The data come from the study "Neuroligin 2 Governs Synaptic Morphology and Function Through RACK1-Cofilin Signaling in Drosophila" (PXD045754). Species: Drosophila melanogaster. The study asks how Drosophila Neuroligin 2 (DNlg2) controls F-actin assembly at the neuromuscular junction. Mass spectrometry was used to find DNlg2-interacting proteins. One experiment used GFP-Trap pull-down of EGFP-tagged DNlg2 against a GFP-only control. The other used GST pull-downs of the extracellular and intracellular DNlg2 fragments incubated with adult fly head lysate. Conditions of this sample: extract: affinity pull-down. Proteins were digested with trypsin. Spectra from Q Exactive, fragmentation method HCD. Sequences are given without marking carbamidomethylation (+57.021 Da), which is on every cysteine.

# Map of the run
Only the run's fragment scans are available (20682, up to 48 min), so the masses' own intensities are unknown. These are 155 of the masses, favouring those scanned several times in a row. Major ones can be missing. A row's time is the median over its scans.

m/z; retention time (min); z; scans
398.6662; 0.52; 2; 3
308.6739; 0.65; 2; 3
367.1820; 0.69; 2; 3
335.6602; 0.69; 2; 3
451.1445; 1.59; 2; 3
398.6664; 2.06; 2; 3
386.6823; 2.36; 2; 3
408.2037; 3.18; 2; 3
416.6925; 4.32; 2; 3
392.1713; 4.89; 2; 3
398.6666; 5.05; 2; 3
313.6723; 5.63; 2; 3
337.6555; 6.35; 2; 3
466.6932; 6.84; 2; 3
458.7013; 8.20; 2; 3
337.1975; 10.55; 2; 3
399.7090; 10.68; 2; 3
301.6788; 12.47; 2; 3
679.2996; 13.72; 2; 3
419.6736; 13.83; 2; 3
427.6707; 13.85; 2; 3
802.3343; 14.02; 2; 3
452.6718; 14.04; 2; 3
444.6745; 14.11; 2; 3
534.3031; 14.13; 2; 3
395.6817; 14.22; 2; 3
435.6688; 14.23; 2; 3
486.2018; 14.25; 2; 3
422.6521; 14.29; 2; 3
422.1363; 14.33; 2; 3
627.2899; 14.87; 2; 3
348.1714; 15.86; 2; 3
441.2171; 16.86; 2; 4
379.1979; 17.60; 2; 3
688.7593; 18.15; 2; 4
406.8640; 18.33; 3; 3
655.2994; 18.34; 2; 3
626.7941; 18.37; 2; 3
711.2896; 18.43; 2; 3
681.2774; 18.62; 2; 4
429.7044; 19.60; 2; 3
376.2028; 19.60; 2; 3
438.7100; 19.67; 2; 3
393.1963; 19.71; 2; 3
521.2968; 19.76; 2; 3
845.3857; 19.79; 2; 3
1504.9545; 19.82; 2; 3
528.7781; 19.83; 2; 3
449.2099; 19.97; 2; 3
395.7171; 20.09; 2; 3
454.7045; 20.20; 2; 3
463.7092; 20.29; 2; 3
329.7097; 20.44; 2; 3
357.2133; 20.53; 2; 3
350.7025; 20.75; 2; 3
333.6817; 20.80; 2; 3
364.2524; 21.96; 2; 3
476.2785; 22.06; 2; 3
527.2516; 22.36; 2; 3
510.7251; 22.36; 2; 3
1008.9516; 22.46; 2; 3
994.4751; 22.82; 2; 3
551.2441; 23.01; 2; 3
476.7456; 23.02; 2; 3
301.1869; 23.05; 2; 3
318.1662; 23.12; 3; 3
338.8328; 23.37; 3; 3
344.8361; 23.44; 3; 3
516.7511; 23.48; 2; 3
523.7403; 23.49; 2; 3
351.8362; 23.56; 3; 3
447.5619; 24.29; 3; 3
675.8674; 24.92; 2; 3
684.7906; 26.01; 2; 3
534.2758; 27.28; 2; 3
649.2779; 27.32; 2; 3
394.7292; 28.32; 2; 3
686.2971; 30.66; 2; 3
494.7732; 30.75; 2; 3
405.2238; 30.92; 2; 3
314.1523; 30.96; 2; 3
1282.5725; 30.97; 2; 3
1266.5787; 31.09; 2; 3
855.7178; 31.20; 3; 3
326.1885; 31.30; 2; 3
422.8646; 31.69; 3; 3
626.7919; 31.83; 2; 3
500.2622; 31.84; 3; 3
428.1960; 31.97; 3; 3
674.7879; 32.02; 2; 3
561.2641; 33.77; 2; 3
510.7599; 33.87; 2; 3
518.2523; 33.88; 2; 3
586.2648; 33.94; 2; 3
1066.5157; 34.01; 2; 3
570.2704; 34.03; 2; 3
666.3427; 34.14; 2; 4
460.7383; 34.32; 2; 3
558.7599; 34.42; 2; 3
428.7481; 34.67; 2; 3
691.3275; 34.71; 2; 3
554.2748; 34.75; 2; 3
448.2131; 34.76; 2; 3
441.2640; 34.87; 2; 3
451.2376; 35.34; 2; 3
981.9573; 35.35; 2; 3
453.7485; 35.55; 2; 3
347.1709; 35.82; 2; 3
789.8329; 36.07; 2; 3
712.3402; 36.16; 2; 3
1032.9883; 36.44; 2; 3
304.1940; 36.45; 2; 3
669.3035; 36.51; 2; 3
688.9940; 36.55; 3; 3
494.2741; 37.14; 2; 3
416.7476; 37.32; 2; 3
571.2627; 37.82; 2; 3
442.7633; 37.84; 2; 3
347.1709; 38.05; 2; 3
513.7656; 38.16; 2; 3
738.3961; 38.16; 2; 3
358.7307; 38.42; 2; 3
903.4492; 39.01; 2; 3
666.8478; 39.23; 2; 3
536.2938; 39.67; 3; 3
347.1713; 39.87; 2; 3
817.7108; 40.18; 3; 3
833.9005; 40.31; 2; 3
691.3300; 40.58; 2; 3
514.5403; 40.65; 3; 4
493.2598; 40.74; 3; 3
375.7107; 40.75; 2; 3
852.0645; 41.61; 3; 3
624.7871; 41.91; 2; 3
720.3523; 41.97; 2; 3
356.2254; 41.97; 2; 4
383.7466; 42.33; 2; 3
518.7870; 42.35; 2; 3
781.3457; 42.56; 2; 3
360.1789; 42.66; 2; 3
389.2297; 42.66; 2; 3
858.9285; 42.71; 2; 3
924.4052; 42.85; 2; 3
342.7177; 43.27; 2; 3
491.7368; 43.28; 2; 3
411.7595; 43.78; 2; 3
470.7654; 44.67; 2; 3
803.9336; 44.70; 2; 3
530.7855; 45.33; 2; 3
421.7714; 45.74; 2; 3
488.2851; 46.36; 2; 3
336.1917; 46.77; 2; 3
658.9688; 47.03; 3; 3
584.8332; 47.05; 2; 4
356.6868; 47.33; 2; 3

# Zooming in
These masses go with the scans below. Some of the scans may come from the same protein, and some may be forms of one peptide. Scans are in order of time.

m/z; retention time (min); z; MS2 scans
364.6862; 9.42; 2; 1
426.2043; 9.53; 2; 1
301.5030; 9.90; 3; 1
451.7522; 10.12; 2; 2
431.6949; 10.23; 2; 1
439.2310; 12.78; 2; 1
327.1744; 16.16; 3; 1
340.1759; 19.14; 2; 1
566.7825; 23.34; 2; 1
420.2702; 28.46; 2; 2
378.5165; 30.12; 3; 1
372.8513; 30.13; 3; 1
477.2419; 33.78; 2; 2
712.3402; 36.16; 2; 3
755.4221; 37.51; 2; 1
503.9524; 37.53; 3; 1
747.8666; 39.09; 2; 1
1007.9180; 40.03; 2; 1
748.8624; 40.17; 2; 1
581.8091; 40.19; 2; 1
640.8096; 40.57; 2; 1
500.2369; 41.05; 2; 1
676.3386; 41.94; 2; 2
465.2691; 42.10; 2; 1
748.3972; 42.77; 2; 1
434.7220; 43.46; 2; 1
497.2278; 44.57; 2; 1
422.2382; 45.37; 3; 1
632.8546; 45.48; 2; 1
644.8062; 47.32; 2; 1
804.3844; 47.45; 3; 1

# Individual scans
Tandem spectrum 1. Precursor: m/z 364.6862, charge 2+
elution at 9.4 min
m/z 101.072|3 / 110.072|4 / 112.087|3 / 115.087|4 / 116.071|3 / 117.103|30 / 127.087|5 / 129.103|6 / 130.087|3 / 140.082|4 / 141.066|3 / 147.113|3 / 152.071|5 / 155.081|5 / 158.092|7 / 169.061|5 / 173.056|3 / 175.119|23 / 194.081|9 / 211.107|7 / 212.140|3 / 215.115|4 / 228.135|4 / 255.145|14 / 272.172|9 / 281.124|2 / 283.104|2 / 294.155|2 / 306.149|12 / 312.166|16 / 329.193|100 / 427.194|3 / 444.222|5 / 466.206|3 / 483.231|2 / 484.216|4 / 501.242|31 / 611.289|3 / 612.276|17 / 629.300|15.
Annotation: y3 (329.193), y5 (501.242), y1 (175.119), y6-17 (612.276), y3-17 (312.166), y6 (629.300), y2-17 (255.145), y6-18^2 (306.149), y2 (272.172), b2-17 (211.107), y1-17 (158.092), y4 (444.222), internal GP (155.081), internal GP-28 (127.087), y5-17 (484.216), b2 (228.135), y4-17 (427.194), y6-18 (611.289), Q immonium (101.072), R-17 immonium (112.087), internal GD (173.056), y5-18 (483.231)
First choice: VQGDGPR
Confidence in the match: 99%
From: Glycogen debranching enzyme (CG9485-RB, C7LAB1)

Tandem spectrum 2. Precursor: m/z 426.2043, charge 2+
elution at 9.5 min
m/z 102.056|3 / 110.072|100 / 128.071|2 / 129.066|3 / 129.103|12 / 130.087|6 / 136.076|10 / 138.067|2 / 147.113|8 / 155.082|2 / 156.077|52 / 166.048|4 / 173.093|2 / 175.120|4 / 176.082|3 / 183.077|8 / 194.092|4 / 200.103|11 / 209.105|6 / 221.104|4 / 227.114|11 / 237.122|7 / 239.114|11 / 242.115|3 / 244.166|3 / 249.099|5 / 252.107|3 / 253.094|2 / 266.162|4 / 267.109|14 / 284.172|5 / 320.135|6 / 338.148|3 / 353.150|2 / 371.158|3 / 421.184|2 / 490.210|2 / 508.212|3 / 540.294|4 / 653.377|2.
Annotation: H immonium (110.072), y1 (156.077), b2 (267.109), a2 (239.114), y2 (227.114), b3-18 (320.135), y2-18 (209.105), b2-18 (249.099), b5-18 (508.212), E immonium (102.056), b3 (338.148), y1-18 (138.067), internal AT (173.093), b4-18 (421.184), internal AT-18 (155.082)
First choice: HEATSVAH
Confidence in the match: 90%
From: Glycogen debranching enzyme (CG9485-RB, C7LAB1)

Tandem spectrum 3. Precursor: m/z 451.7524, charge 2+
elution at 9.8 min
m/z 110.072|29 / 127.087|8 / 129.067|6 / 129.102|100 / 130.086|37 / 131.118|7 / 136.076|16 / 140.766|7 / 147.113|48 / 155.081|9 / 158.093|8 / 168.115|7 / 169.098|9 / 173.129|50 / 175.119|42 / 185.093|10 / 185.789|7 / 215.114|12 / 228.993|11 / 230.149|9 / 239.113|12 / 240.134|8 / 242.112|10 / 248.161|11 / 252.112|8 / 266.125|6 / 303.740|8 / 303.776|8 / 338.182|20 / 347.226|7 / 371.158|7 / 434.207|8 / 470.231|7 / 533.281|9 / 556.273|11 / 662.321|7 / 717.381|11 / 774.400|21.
Annotation: y1-18 (129.102), y1 (147.113), y1-17 (130.086), y8 (774.400), b6 (556.273), y2 (248.161), y7 (717.381), internal GPS (242.112), b2-17 (169.098), y2-18 (230.149), internal PSGE (371.158), b2-18 (168.115), y3 (347.226)
First choice: KGPSGEVTK
Confidence in the match: 99%
From: Glycogen debranching enzyme (CG9485-RB, C7LAB1)

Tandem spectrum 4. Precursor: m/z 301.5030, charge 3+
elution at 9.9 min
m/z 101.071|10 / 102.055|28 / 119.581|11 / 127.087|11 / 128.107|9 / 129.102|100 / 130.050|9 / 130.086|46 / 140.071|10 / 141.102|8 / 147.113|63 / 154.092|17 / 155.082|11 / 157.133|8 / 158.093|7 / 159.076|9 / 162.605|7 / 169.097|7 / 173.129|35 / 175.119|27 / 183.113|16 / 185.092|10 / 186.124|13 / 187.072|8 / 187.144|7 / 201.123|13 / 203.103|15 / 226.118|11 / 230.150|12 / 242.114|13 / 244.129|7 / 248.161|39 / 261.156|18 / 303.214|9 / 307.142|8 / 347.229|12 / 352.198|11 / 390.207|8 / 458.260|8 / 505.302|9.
Same neutral mass as scan 3, at another charge and at about the same time. Shared peaks include scan 3's y1, y2 and y3.
Annotation: y1-18 (129.102), y1 (147.113), y1-17 (130.086), y2 (248.161), E immonium (102.055), internal GPS (242.114), b2 (186.124), y3 (347.229), y2-18 (230.150), b4-18 (352.198), y4-18 (458.260), b2-17 (169.097)
First choice: KGPSGEVTK
Confidence in the match: 99%
From: Glycogen debranching enzyme (CG9485-RB, C7LAB1)

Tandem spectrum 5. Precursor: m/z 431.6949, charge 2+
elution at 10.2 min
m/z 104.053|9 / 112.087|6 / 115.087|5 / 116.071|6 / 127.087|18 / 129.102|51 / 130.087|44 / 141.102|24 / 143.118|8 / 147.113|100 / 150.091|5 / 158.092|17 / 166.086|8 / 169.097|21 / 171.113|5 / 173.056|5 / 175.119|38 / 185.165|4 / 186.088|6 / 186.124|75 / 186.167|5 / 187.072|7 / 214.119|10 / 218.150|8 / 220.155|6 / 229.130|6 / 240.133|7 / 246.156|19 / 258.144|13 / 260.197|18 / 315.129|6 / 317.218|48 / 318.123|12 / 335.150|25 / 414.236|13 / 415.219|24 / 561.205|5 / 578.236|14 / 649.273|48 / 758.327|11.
Annotation: a2 (186.124), y5 (649.273), y1 (175.119), y2 (335.150), y1-17 (158.092), y4 (578.236), y2-17 (318.123), b2 (214.119), internal ANE (315.129), R-17 immonium (112.087), y4-17 (561.205)
First choice: NVANECR
Confidence in the match: 95%
From: Glycogen debranching enzyme (CG9485-RB, C7LAB1)

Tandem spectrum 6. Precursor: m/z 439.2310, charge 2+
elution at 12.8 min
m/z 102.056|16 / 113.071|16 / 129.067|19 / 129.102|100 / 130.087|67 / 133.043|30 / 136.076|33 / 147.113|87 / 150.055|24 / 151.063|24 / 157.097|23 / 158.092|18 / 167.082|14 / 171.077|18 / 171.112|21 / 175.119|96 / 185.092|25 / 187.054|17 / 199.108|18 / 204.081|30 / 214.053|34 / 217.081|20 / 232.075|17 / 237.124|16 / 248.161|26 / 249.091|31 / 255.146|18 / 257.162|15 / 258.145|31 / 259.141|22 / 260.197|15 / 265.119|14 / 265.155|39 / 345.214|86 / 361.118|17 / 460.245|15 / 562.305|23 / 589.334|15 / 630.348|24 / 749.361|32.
Annotation: y1 (175.119), y6 (749.361), C(cam) immonium (133.043), y1-17 (158.092), E immonium (102.056), y5 (589.334)
First choice: KCAETLR
Confidence in the match: 90%
From: Glycogen debranching enzyme (CG9485-RB, C7LAB1)

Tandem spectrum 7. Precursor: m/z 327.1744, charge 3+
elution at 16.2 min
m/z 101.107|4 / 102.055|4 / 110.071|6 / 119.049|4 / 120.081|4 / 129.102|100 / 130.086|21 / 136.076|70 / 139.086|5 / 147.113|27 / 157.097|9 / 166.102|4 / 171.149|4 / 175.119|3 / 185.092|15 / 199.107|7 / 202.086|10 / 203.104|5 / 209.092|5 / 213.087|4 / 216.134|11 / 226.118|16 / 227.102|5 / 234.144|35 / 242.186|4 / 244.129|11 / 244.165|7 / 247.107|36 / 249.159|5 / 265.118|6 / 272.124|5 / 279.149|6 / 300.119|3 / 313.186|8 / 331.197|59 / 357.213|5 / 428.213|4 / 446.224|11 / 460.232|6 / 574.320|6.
Annotation: y1-18 (129.102), Y immonium (136.076), y3 (331.197), y2 (234.144), y1 (147.113), y1-17 (130.086), internal PS (185.092), y2-18 (216.134), internal KD (244.129), y4 (446.224), y3-18^2 (157.097), y3-18 (313.186), y5 (574.320), y5-17^2 (279.149), a2 (265.118), internal IKD (357.213), a1 (102.055), internal DP (213.087), y3^2 (166.102), y4-18 (428.213), internal IK (242.186), K immonium (101.107), internal DPS (300.119)
First choice: EYIKDPSK
Confidence in the match: 99%
From: Large ribosomal subunit protein uL10 (RpLP0, P19889)

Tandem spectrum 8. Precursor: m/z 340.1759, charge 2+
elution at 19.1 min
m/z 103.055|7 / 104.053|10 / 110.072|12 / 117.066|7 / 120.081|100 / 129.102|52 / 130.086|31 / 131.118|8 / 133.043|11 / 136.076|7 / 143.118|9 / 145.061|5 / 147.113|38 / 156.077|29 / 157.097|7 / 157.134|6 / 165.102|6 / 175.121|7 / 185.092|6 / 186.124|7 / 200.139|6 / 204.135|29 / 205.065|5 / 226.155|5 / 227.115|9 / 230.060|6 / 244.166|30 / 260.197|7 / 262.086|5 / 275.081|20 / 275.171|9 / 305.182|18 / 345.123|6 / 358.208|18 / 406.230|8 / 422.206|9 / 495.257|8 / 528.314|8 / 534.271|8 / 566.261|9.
Annotation: y1-18 (129.102), y1 (147.113), y1-17 (130.086), y4-64 (358.208), M immonium (104.053), y3 (275.171), y4 (422.206), y6-64 (528.314), a2 (117.066), y2-18 (200.139), b2 (145.061)
First choice: SGIM[+15.9949]GAK
Confidence in the match: 98%
From: Glycogen debranching enzyme (CG9485-RB, C7LAB1)

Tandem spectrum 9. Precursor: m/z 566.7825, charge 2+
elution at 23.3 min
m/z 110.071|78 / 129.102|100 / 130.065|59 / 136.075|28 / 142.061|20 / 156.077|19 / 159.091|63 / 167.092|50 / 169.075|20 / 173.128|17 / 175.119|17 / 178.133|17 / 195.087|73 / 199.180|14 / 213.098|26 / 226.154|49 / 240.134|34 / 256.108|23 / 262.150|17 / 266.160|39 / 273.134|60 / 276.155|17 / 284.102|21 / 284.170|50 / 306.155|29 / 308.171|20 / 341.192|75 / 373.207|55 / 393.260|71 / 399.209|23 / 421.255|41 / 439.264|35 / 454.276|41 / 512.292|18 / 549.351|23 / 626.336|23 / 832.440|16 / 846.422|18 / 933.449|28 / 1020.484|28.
Annotation: W immonium (159.091), a2 (273.134), y3 (373.207), b2-17 (284.102), y2 (276.155), y7 (832.440)
First choice: NWTTEKPKE
Confidence in the match: 90%
From: NADH dehydrogenase [ubiquinone] 1 alpha subcomplex subunit 11 (ND-B14.7, Q7JYH3)

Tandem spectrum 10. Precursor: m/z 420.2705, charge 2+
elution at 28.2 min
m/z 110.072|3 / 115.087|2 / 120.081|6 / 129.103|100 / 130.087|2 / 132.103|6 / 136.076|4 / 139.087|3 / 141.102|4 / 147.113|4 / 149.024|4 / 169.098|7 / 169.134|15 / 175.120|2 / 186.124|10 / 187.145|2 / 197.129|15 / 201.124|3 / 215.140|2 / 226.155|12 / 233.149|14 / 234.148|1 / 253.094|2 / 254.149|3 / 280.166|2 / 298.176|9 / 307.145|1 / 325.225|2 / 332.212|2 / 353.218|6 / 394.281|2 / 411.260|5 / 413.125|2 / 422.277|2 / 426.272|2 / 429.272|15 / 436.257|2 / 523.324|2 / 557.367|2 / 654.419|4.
Annotation: y4 (429.272), y2 (233.149), b2 (186.124), internal PVT (298.176), b2-17 (169.098), y1 (132.103), y4-18 (411.260), y6 (654.419), internal PKPV (422.277), y2-18 (215.140), internal PVT-18 (280.166), y5 (557.367), internal KPV (325.225), internal PKPVT (523.324), internal KPVT (426.272)
First choice: GKPKPVTL
Confidence in the match: 99%
From: Large ribosomal subunit protein eL29 (RpL29, Q24154)

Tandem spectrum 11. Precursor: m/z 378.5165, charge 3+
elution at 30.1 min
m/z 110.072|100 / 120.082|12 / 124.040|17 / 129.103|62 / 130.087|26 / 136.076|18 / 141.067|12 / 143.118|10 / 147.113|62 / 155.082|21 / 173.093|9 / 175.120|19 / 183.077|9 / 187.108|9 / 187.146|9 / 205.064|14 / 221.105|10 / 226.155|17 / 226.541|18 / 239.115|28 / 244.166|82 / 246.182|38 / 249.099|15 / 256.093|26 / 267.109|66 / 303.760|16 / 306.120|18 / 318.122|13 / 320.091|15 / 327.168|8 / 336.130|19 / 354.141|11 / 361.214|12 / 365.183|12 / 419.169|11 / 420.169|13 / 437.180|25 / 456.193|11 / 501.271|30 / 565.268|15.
Annotation: H immonium (110.072), b2 (267.109), y1-18 (129.103), y1 (147.113), y2 (246.182), y5-64 (501.271), a2 (239.115), y1-17 (130.087), b4-18 (437.180), b3-18 (336.130), internal GM[+15.9949]D (320.091), b2-18 (249.099), y5 (565.268), internal GM[+15.9949] (205.064), y3 (361.214), b3 (354.141)
First choice: HESTLGM[+15.9949]DVK via the M+1 peak
Confidence in the match: 99%
From: Large ribosomal subunit protein eL29 (RpL29, Q24154)

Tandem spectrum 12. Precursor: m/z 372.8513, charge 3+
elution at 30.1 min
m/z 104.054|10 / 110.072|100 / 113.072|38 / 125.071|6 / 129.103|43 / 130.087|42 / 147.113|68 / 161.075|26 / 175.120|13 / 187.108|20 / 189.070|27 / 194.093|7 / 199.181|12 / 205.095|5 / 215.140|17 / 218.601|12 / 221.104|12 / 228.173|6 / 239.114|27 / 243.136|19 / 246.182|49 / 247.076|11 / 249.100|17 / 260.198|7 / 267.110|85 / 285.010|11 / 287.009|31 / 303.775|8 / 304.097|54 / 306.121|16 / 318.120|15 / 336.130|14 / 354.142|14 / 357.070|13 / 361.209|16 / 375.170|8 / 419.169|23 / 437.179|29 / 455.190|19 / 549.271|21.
Annotation: H immonium (110.072), b2 (267.110), y1 (147.113), internal GMD (304.097), y2 (246.182), y1-18 (129.103), y1-17 (130.087), b4-18 (437.179), internal GM (189.070), a2 (239.114), internal GM-28 (161.075), y5 (549.271), b4 (455.190), internal TL (215.140), b2-18 (249.100), y3 (361.209), b3-18 (336.130), b3 (354.142), internal MD (247.076), M immonium (104.054), y2-18 (228.173)
First choice: HESTLGMDVK
Confidence in the match: 99%
From: Large ribosomal subunit protein eL29 (RpL29, Q24154)

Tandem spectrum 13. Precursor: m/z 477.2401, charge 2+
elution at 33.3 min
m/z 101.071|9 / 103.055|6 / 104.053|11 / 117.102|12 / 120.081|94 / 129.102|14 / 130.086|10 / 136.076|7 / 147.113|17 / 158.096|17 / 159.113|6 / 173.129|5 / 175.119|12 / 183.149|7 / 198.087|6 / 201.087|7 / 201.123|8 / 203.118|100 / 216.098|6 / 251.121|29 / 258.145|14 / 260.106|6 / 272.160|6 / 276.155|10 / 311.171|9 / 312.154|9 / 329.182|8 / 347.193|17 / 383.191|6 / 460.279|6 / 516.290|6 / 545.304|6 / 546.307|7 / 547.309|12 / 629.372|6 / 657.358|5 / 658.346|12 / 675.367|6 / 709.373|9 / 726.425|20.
Annotation: F immonium (120.081), a2 (251.121), y3 (347.193), y1 (147.113), y2-18 (258.145), y1-18 (129.102), y5 (547.309), y6-17 (658.346), M immonium (104.053), y1-17 (130.086), y2 (276.155), Q immonium (101.071), y3-18 (329.182), internal SL (201.123), internal AE (201.087), y6 (675.367), internal QS-18 (198.087), internal QS (216.098), internal SLA (272.160), y4 (460.279), internal MQ (260.106), internal SL-28 (173.129), y6-18 (657.358)
First choice: FMQSLAEK
Confidence in the match: 99%
From: Glycogen debranching enzyme (CG9485-RB, C7LAB1)

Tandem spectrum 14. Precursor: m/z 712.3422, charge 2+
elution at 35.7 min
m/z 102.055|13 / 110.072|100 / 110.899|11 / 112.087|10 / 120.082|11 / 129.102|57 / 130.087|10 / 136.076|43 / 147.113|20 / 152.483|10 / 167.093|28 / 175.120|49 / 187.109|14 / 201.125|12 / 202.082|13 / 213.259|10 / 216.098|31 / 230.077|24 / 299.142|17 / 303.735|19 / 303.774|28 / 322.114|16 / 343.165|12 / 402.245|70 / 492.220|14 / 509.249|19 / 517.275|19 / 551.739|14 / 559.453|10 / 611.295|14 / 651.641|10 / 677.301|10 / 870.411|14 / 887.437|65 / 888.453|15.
Annotation: H immonium (110.072), y3 (402.245), y7 (887.437), y1 (175.120), b2 (230.077), y4 (517.275), y7-17 (870.411), a2 (202.082), b3 (343.165), R-17 immonium (112.087), y5 (677.301)
First choice: NDLGHPLCN[+0.9840]NLR
Confidence in the match: 98%
From: Glycogen debranching enzyme (CG9485-RB, C7LAB1)

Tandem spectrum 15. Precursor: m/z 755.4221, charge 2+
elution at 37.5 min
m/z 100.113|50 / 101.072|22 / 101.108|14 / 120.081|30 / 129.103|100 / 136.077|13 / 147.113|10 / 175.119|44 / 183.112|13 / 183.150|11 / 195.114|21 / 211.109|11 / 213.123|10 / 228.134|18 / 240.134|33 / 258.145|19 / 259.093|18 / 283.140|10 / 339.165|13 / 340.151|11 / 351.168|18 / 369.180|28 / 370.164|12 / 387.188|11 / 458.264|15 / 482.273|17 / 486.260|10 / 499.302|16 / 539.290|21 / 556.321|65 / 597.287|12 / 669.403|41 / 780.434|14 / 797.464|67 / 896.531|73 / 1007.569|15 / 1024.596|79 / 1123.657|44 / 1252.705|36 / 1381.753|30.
Annotation: y9 (1024.596), y8 (896.531), y7 (797.464), y5 (556.321), y1 (175.119), y10 (1123.657), y6 (669.403), y11 (1252.705), b2-18 (240.134), y12 (1381.753), b3-18 (369.180), Q immonium (101.072), y5-17 (539.290), b2 (258.145), internal EE (259.093), internal VQ (228.134), y4-17 (482.273), y4 (499.302), a4 (458.264), y9-17 (1007.569), y7-17 (780.434), a1 (101.108), b5-17 (597.287), b3-17 (370.164), b3 (387.188), internal GPQ (283.140), b4 (486.260)
First choice: KEEVQVQLGPQVR
Confidence in the match: 99%
From: Small ribosomal subunit protein uS11A (RpS14a, C0HKA0)

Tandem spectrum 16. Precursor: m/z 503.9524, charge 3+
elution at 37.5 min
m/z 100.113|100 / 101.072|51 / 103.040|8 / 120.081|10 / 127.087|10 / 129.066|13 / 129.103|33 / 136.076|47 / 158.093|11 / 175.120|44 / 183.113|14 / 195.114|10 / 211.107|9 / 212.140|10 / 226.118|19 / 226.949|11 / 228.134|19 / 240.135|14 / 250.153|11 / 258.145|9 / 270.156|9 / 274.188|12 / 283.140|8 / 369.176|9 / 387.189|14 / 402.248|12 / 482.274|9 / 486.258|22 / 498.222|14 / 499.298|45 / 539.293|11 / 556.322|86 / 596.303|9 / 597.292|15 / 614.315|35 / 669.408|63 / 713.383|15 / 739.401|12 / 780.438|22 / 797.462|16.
The same neutral mass as scan 15, in a different charge state and at about the same time. The peaks in common include scan 15's b2, b3, b4, y1, y4, y5, y6 and y7.
Annotation: y5 (556.322), y6 (669.408), Q immonium (101.072), y4 (499.298), y1 (175.120), b5 (614.315), b4 (486.258), y7-17 (780.438), internal VQ (228.134), internal PQ (226.118), y7 (797.462), b6 (713.383), b5-17 (597.292), b3 (387.189), b2-18 (240.135), y2 (274.188), y3 (402.248), y1-17 (158.093), y4^2 (250.153), y5-17 (539.293), b5-18 (596.303), b3-18 (369.176), y4-17 (482.274), b2 (258.145), internal GPQ (283.140)
First choice: KEEVQVQLGPQVR
Confidence in the match: 99%
From: Small ribosomal subunit protein uS11A (RpS14a, C0HKA0)

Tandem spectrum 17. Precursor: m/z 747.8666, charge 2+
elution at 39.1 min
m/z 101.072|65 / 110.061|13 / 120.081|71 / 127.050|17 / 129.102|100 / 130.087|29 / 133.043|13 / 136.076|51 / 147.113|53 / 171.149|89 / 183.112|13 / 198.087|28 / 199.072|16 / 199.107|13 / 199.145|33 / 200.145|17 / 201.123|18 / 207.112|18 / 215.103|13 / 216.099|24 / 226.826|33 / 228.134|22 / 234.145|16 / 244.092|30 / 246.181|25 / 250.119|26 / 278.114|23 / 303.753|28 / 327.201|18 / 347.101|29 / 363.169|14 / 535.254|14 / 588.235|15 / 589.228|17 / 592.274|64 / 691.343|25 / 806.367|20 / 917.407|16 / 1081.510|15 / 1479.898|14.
Annotation: y1-18 (129.102), a2 (171.149), F immonium (120.081), Q immonium (101.072), y5 (592.274), y1 (147.113), b2 (199.145), internal QD (244.092), internal GCE (347.101), y1-17 (130.087), internal QS-18 (198.087), y6 (691.343), y2 (246.181), internal QS (216.099), internal VQ (228.134), y7 (806.367), b3 (327.201), y8-17 (917.407), y9 (1081.510), y4 (535.254), C(cam) immonium (133.043), internal DV (215.103)
First choice: VVQSFQDVGCEVK
Confidence in the match: 99%
From: NAD kinase 2, mitochondrial (Nadk2, A0A0B4KEG0)

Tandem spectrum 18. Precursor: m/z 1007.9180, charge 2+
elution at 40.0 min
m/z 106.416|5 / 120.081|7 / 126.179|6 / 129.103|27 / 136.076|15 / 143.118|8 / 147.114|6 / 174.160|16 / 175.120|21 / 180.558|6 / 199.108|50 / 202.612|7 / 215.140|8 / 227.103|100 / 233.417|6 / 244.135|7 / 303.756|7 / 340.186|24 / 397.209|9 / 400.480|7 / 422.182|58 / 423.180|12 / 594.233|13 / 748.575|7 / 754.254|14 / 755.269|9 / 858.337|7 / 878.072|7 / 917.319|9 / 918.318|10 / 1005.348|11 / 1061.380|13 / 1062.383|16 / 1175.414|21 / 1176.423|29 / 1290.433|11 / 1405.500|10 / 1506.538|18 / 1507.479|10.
Annotation: y3 (422.182), y10+i (1176.423), internal LPE (340.186), y10 (1175.414), y1 (175.120), y9+i (1062.383), Y immonium (136.076), y6 (754.254), y9 (1061.380), y5 (594.233), y11 (1290.433), y7+i (918.318), b4 (397.209), y7 (917.319), a2 (143.118)
First choice: GLPELTNDNGSYCGDSCR
Confidence in the match: 99%
From: Glycogen debranching enzyme (CG9485-RB, C7LAB1)

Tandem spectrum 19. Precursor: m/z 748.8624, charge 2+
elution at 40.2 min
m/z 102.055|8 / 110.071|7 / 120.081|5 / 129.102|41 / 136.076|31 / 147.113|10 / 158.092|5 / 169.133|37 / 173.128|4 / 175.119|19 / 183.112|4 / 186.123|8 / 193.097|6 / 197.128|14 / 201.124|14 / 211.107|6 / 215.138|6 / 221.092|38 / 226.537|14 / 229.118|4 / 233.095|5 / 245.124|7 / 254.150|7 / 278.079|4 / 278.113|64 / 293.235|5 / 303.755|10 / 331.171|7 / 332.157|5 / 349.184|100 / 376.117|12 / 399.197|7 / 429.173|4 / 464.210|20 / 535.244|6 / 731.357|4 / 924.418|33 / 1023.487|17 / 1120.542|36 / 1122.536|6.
Annotation: y3 (349.184), b3 (278.113), b2 (221.092), internal VP-28 (169.133), y11 (1120.542), y9 (924.418), Y immonium (136.076), y4 (464.210), y1 (175.119), y10 (1023.487), internal VP (197.128), internal GVP (254.150), y2-17 (245.124), y3-18 (331.171), y5 (535.244), a2 (193.097), F immonium (120.081), y3-17 (332.157), y1-17 (158.092)
First choice: YGGVPVGGFQAN[+0.9840]SSR
Confidence in the match: 99%
From: Glycogen debranching enzyme (CG9485-RB, C7LAB1)

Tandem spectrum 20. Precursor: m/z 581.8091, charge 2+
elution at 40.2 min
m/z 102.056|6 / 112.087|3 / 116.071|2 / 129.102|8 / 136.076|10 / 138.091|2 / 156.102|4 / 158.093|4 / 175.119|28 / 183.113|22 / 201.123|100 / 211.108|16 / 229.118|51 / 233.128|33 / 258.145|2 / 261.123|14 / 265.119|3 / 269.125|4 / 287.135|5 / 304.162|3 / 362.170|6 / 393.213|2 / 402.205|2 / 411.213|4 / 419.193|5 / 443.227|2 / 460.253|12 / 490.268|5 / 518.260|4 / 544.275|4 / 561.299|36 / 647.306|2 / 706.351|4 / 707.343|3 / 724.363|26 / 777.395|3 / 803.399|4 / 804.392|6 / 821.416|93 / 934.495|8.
Annotation: a2 (201.123), y7 (821.416), b2 (229.118), y5 (561.299), internal PY-28 (233.128), y1 (175.119), y6 (724.363), b2-18 (211.108), internal PY (261.123), y4 (460.253), Y immonium (136.076), y8 (934.495), internal PYT (362.170), y7-17 (804.392), a1 (102.056), y2-17 (287.135), internal PYTG (419.193), internal PYTGV (518.260), y5-17 (544.275), y6-18 (706.351), y1-17 (158.093), y7-18 (803.399), y7^2 (411.213), y2 (304.162), R-17 immonium (112.087), y6-17 (707.343), internal YT (265.119), y7-18^2 (402.205), y4-17 (443.227), internal PYTGVE (647.306), internal TGV (258.145)
First choice: EVIPYTGVER
Confidence in the match: 99%
From: Glycogen debranching enzyme (CG9485-RB, C7LAB1)

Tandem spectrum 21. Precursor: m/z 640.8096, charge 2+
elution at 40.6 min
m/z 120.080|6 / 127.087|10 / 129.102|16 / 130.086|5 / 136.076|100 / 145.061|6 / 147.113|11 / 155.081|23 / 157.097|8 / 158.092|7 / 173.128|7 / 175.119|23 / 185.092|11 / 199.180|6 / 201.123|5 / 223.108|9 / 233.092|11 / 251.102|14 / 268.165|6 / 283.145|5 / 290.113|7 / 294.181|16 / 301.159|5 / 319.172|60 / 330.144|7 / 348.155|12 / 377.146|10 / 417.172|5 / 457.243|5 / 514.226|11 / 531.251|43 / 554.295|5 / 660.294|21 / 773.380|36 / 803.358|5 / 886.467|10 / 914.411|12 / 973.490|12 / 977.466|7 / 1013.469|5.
Annotation: Y immonium (136.076), y3 (319.172), y5 (531.251), y7 (773.380), y1 (175.119), y6 (660.294), internal SY (251.102), y9 (973.490), y5-17 (514.226), internal SY-18 (233.092), y8 (886.467), b4-18 (377.146), internal SY-28 (223.108), b3-18 (290.113), internal SL-28 (173.128), y1-17 (158.092), b2 (145.061), y3-18 (301.159), internal SL (201.123), y4-17 (417.172)
First choice: GSYSLIEPDGSR
Confidence in the match: 99%
From: Cuticular protein 64Ad (Cpr64Ad, Q9VZF9)

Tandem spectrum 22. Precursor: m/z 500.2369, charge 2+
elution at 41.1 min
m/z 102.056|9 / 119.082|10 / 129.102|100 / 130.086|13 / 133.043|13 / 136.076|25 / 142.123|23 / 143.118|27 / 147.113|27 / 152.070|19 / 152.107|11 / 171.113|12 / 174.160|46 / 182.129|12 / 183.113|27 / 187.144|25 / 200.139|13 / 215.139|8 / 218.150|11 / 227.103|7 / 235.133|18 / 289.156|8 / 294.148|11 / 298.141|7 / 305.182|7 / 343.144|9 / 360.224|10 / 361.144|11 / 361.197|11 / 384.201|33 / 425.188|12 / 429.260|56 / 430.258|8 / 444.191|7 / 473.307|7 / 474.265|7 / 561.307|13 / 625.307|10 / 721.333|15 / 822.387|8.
Annotation: y1-18 (129.102), y1 (147.113), a2 (187.144), y6-64 (721.333), y5-64 (561.307), C(cam) immonium (133.043), y1-17 (130.086), y3 (425.188), y2 (294.148), y5 (625.307), b2 (215.139), y7-64 (822.387), b4-18 (444.191)
First choice: LTCSLMM[+15.9949]K
Confidence in the match: 95%
From: Small ribosomal subunit protein uS7A (RpS5a, Q24186)

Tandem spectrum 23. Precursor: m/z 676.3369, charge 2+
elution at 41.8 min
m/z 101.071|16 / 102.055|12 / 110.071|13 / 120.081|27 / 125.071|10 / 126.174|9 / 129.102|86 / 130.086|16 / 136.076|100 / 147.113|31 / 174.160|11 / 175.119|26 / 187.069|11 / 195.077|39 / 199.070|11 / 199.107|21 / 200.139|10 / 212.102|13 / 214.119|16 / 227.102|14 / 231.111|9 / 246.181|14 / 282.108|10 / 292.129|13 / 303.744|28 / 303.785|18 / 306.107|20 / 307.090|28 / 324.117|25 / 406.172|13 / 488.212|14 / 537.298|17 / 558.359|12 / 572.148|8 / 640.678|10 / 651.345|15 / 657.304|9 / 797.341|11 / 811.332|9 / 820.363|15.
Annotation: Y immonium (136.076), y1-18 (129.102), b2-17 (195.077), y1 (147.113), F immonium (120.081), b3-17 (324.117), y4 (537.298), y1-17 (130.086), Q immonium (101.071), y5 (651.345), y2 (246.181), b4 (488.212), internal NYQ (406.172), b2 (212.102), E immonium (102.055)
First choice: NPEFNVNYQVK
Confidence in the match: 90%
From: Chitinase-like protein Idgf4 (Idgf4, Q9W303)

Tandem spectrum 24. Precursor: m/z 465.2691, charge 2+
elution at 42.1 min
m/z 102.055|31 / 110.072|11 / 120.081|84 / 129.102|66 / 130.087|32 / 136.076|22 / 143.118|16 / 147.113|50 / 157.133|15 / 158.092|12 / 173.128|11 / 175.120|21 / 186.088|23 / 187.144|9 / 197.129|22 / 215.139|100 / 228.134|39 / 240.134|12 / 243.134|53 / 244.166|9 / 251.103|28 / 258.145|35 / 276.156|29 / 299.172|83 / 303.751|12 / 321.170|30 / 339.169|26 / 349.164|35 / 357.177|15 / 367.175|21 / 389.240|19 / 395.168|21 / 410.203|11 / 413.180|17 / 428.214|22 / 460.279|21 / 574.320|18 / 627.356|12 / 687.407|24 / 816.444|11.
Annotation: a2 (215.139), internal INA (299.172), y1-18 (129.102), b2 (243.134), y1 (147.113), y2-18 (258.145), y1-17 (130.087), E immonium (102.055), y2 (276.156), internal EIN-18 (339.169), y6 (687.407), internal EINA (428.214), y4 (460.279), y3 (389.240), y5 (574.320), internal EIN (357.177), y7 (816.444)
First choice: LEINALEK
Confidence in the match: 99%
From: Serine/threonine-protein kinase Doa (Doa, P49762)

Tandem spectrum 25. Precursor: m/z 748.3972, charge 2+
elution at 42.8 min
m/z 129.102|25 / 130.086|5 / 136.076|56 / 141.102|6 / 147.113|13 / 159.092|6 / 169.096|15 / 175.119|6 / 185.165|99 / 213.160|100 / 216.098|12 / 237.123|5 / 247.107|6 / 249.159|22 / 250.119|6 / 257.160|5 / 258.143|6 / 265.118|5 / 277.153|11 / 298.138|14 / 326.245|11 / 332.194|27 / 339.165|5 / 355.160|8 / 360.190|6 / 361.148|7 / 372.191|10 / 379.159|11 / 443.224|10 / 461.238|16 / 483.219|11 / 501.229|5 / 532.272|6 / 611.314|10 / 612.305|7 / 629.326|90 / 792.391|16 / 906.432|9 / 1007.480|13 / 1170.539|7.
Annotation: b2 (213.160), a2 (185.165), y6 (629.326), Y immonium (136.076), y3 (332.194), y1-18 (129.102), internal LY-28 (249.159), y7 (792.391), y4 (461.238), internal PA (169.096), internal PAE (298.138), y9 (1007.480), y1 (147.113), internal TN (216.098), internal PAEGQ (483.219), internal LY (277.153), b3 (326.245), internal YTN (379.159), y6-18 (611.314), y4-18 (443.224), y8 (906.432), internal PAEG (355.160), y6-17 (612.305), internal YTN-18 (361.148), y10 (1170.539), y5 (532.272), internal YT-18 (247.107), internal PA-28 (141.102), y2-17 (258.143), internal YT (265.118), internal YT-28 (237.123), y2-18 (257.160), y1-17 (130.086)
First choice: IVLYTNYPAEGQK
Confidence in the match: 99%
From: Glycogen debranching enzyme (CG9485-RB, C7LAB1)

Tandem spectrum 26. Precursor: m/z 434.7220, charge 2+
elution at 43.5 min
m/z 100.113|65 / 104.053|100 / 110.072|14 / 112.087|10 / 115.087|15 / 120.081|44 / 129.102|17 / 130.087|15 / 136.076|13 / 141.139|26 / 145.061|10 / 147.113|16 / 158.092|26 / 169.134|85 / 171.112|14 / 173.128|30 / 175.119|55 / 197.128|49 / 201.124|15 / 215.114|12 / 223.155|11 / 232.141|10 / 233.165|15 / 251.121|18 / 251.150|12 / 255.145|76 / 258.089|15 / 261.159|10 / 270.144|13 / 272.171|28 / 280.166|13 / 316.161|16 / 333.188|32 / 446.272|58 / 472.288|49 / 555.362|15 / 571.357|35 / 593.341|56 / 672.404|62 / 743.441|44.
Annotation: M immonium (104.053), y4 (446.272), y5 (593.341), y1 (175.119), F immonium (120.081), y3 (333.188), y1-17 (158.092), y3-17 (316.161), b3-18 (258.089), y2-17 (215.114), y2 (232.141), b2 (145.061), R-17 immonium (112.087)
First choice: GSMFLTGR
Confidence in the match: 99%
From: Glycogen debranching enzyme (CG9485-RB, C7LAB1)

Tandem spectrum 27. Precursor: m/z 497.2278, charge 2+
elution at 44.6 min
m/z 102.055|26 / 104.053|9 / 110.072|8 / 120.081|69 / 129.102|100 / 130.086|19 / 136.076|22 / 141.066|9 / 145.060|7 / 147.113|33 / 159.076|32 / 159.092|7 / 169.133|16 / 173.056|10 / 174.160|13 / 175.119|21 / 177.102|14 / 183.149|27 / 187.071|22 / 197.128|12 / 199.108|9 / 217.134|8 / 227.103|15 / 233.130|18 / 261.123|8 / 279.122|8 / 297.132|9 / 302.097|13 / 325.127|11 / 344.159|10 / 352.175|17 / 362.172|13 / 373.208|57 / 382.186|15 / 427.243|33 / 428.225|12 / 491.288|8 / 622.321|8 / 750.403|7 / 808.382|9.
Annotation: a2 (159.076), b2 (187.071), y1 (175.119), b3 (302.097), M immonium (104.053)
First choice: DADAMALMR
Confidence in the match: 90%
From: LD05247p (Dmel\CG8839, Q7K2E1)

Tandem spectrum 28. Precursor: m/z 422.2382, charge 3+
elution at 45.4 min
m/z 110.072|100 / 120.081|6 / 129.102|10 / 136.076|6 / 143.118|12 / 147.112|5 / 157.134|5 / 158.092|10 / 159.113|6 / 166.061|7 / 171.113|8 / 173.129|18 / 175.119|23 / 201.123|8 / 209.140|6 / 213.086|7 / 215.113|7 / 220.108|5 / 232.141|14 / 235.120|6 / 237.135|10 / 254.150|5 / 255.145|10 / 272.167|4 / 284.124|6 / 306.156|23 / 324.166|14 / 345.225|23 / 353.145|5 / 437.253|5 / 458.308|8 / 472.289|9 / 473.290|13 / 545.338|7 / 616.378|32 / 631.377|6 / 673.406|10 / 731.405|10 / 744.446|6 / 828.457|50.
Annotation: H immonium (110.072), y8 (828.457), y6 (616.378), internal SVH-18 (306.156), y1 (175.119), y3 (345.225), a2 (173.129), internal SVH (324.166), y2 (232.141), internal LG-28 (143.118), y7 (731.405), y1-17 (158.092), internal VH (237.135), b2 (201.123), y4 (458.308), internal LG (171.113), internal PD (213.086), y2-17 (215.113), y5 (545.338), internal PDA (284.124), internal HP (235.120), internal VH-28 (209.140), b4 (437.253)
First choice: LSVHPDASLLGR
Confidence in the match: 99%
From: Glycogen debranching enzyme (CG9485-RB, C7LAB1)

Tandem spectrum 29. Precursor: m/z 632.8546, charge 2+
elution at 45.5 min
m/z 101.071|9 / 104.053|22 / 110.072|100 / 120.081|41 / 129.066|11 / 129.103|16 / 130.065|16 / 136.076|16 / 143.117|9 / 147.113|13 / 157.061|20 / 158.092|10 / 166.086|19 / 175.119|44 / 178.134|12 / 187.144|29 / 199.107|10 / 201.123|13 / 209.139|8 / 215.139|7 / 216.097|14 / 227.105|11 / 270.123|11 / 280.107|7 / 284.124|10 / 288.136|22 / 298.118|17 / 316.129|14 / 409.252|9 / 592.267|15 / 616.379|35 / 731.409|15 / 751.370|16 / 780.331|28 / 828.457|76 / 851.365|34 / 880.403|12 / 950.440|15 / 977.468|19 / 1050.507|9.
Same neutral mass as scan 28, in a different charge state and at about the same time. Recurring here: that scan's b2, y1, y6, y7 and y8.
Annotation: H immonium (110.072), y8 (828.457), y1 (175.119), y6 (616.379), y7 (731.409), b2 (201.123), y1-17 (158.092), internal PDA (284.124)
First choice: LSVHPDASLLGR
Confidence in the match: 90%
From: Glycogen debranching enzyme (CG9485-RB, C7LAB1)

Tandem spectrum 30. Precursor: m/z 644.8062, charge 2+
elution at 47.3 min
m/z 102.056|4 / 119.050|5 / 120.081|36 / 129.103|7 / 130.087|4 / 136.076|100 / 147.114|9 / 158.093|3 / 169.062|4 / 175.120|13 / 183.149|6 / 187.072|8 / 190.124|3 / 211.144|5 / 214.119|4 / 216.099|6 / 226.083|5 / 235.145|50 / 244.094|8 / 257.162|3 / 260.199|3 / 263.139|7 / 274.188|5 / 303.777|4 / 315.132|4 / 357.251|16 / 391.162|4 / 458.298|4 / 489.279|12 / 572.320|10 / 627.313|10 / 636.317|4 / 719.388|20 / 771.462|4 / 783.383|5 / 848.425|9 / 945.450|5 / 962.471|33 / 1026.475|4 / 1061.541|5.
Annotation: Y immonium (136.076), a2 (235.145), F immonium (120.081), y8-64 (962.471), y6-64 (719.388), y1 (175.120), y4 (489.279), y5-64 (572.320), y7-64 (848.425), internal NE (244.094), b2 (263.139), internal SQ (216.099), y2 (274.188), internal NE-18 (226.083), y6 (783.383), y9-64 (1061.541), y8 (1026.475), E immonium (102.056), internal NEF (391.162), y5 (636.317), internal VN (214.119), y1-17 (158.093), y2-17 (257.162)
First choice: YVNEFM[+15.9949]SQVR
Confidence in the match: 99%
From: Glycogen debranching enzyme (CG9485-RB, C7LAB1)

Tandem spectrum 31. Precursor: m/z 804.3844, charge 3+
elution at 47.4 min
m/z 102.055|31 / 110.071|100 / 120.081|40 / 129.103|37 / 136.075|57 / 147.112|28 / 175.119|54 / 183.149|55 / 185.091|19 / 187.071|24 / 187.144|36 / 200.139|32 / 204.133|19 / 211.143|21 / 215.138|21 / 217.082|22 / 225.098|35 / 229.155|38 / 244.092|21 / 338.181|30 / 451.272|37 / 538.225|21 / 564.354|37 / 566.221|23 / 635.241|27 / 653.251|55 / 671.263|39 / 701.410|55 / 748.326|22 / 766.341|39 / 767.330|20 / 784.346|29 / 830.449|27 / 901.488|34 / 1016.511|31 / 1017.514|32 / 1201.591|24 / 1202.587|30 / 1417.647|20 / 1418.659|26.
Annotation: H immonium (110.071), Y immonium (136.075), b6-18 (653.251), internal IP-28 (183.149), y5 (701.410), y1 (175.119), b7-18 (766.341), b6 (671.263), y3 (451.272), y4 (564.354), internal SH (225.098), y7 (901.488), y18-18^2 (1017.514), a1 (102.055), y8 (1016.511), y2 (338.181), y10+i (1202.587), b7 (784.346), y6 (830.449), y12+i (1418.659), y10 (1201.591), internal EG (187.071), b5-18 (566.221), internal ES (217.082), internal IP (211.143), internal QD (244.092), y12 (1417.647)
First choice: ETESHSIPISEGQDAEHILYR
Confidence in the match: 99%
From: Glycogen debranching enzyme (CG9485-RB, C7LAB1)

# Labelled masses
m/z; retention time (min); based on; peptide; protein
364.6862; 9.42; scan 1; VQGDGPR; Glycogen debranching enzyme (C7LAB1)
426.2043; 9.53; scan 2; HEATSVAH; Glycogen debranching enzyme (C7LAB1)
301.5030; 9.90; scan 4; KGPSGEVTK; Glycogen debranching enzyme (C7LAB1)
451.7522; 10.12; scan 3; KGPSGEVTK; Glycogen debranching enzyme (C7LAB1)
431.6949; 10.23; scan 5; NVANECR; Glycogen debranching enzyme (C7LAB1)
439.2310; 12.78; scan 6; KCAETLR; Glycogen debranching enzyme (C7LAB1)
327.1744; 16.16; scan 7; EYIKDPSK; RpLP0
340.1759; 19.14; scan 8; SGIM[+15.9949]GAK; Glycogen debranching enzyme (C7LAB1)
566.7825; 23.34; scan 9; NWTTEKPKE; ND-B14.7
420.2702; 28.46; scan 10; GKPKPVTL; RpL29
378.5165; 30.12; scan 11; HESTLGM[+15.9949]DVK via the M+1 peak; RpL29
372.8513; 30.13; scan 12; HESTLGMDVK; RpL29
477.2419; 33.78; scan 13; FMQSLAEK; Glycogen debranching enzyme (C7LAB1)
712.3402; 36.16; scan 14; NDLGHPLCN[+0.9840]NLR; Glycogen debranching enzyme (C7LAB1)
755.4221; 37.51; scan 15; KEEVQVQLGPQVR; RpS14a
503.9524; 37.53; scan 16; KEEVQVQLGPQVR; RpS14a
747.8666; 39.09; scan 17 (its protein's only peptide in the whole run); VVQSFQDVGCEVK; Nadk2 (rests on one peptide)
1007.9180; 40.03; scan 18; GLPELTNDNGSYCGDSCR; Glycogen debranching enzyme (C7LAB1)
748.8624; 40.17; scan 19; YGGVPVGGFQAN[+0.9840]SSR; Glycogen debranching enzyme (C7LAB1)
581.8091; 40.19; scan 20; EVIPYTGVER; Glycogen debranching enzyme (C7LAB1)
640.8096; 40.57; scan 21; GSYSLIEPDGSR; Cpr64Ad
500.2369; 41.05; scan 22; LTCSLMM[+15.9949]K; RpS5a
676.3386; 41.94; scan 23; NPEFNVNYQVK; Idgf4
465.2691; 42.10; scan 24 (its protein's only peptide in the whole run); LEINALEK; Doa (rests on one peptide)
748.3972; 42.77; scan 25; IVLYTNYPAEGQK; Glycogen debranching enzyme (C7LAB1)
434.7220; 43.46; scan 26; GSMFLTGR; Glycogen debranching enzyme (C7LAB1)
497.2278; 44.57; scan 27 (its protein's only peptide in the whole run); DADAMALMR; LD05247p (Q7K2E1) (rests on one peptide)
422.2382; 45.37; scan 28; LSVHPDASLLGR; Glycogen debranching enzyme (C7LAB1)
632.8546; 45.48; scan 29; LSVHPDASLLGR; Glycogen debranching enzyme (C7LAB1)
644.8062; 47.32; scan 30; YVNEFM[+15.9949]SQVR; Glycogen debranching enzyme (C7LAB1)
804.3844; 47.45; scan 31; ETESHSIPISEGQDAEHILYR; Glycogen debranching enzyme (C7LAB1)

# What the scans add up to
- Scans 1, 2, 3, 4, 5, 6, 8, 13, 14, 18, 19, 20, 25, 26, 28, 29, 30 and 31: 16 peptides of Glycogen debranching enzyme (CG9485-RB, C7LAB1). These scans cover residues 105-125, 132-143, 145-157, 431-440, 447-453, 497-503, 537-543, 728-750, 820-826, 1067-1078, 1216-1223, 1403-1429 and 1599-1616 of its 1640 residues.
- Scans 10, 11 and 12: 2 peptides of Large ribosomal subunit protein eL29 (RpL29, Q24154). These scans cover residues 29-38 and 69-76 of its 76 residues.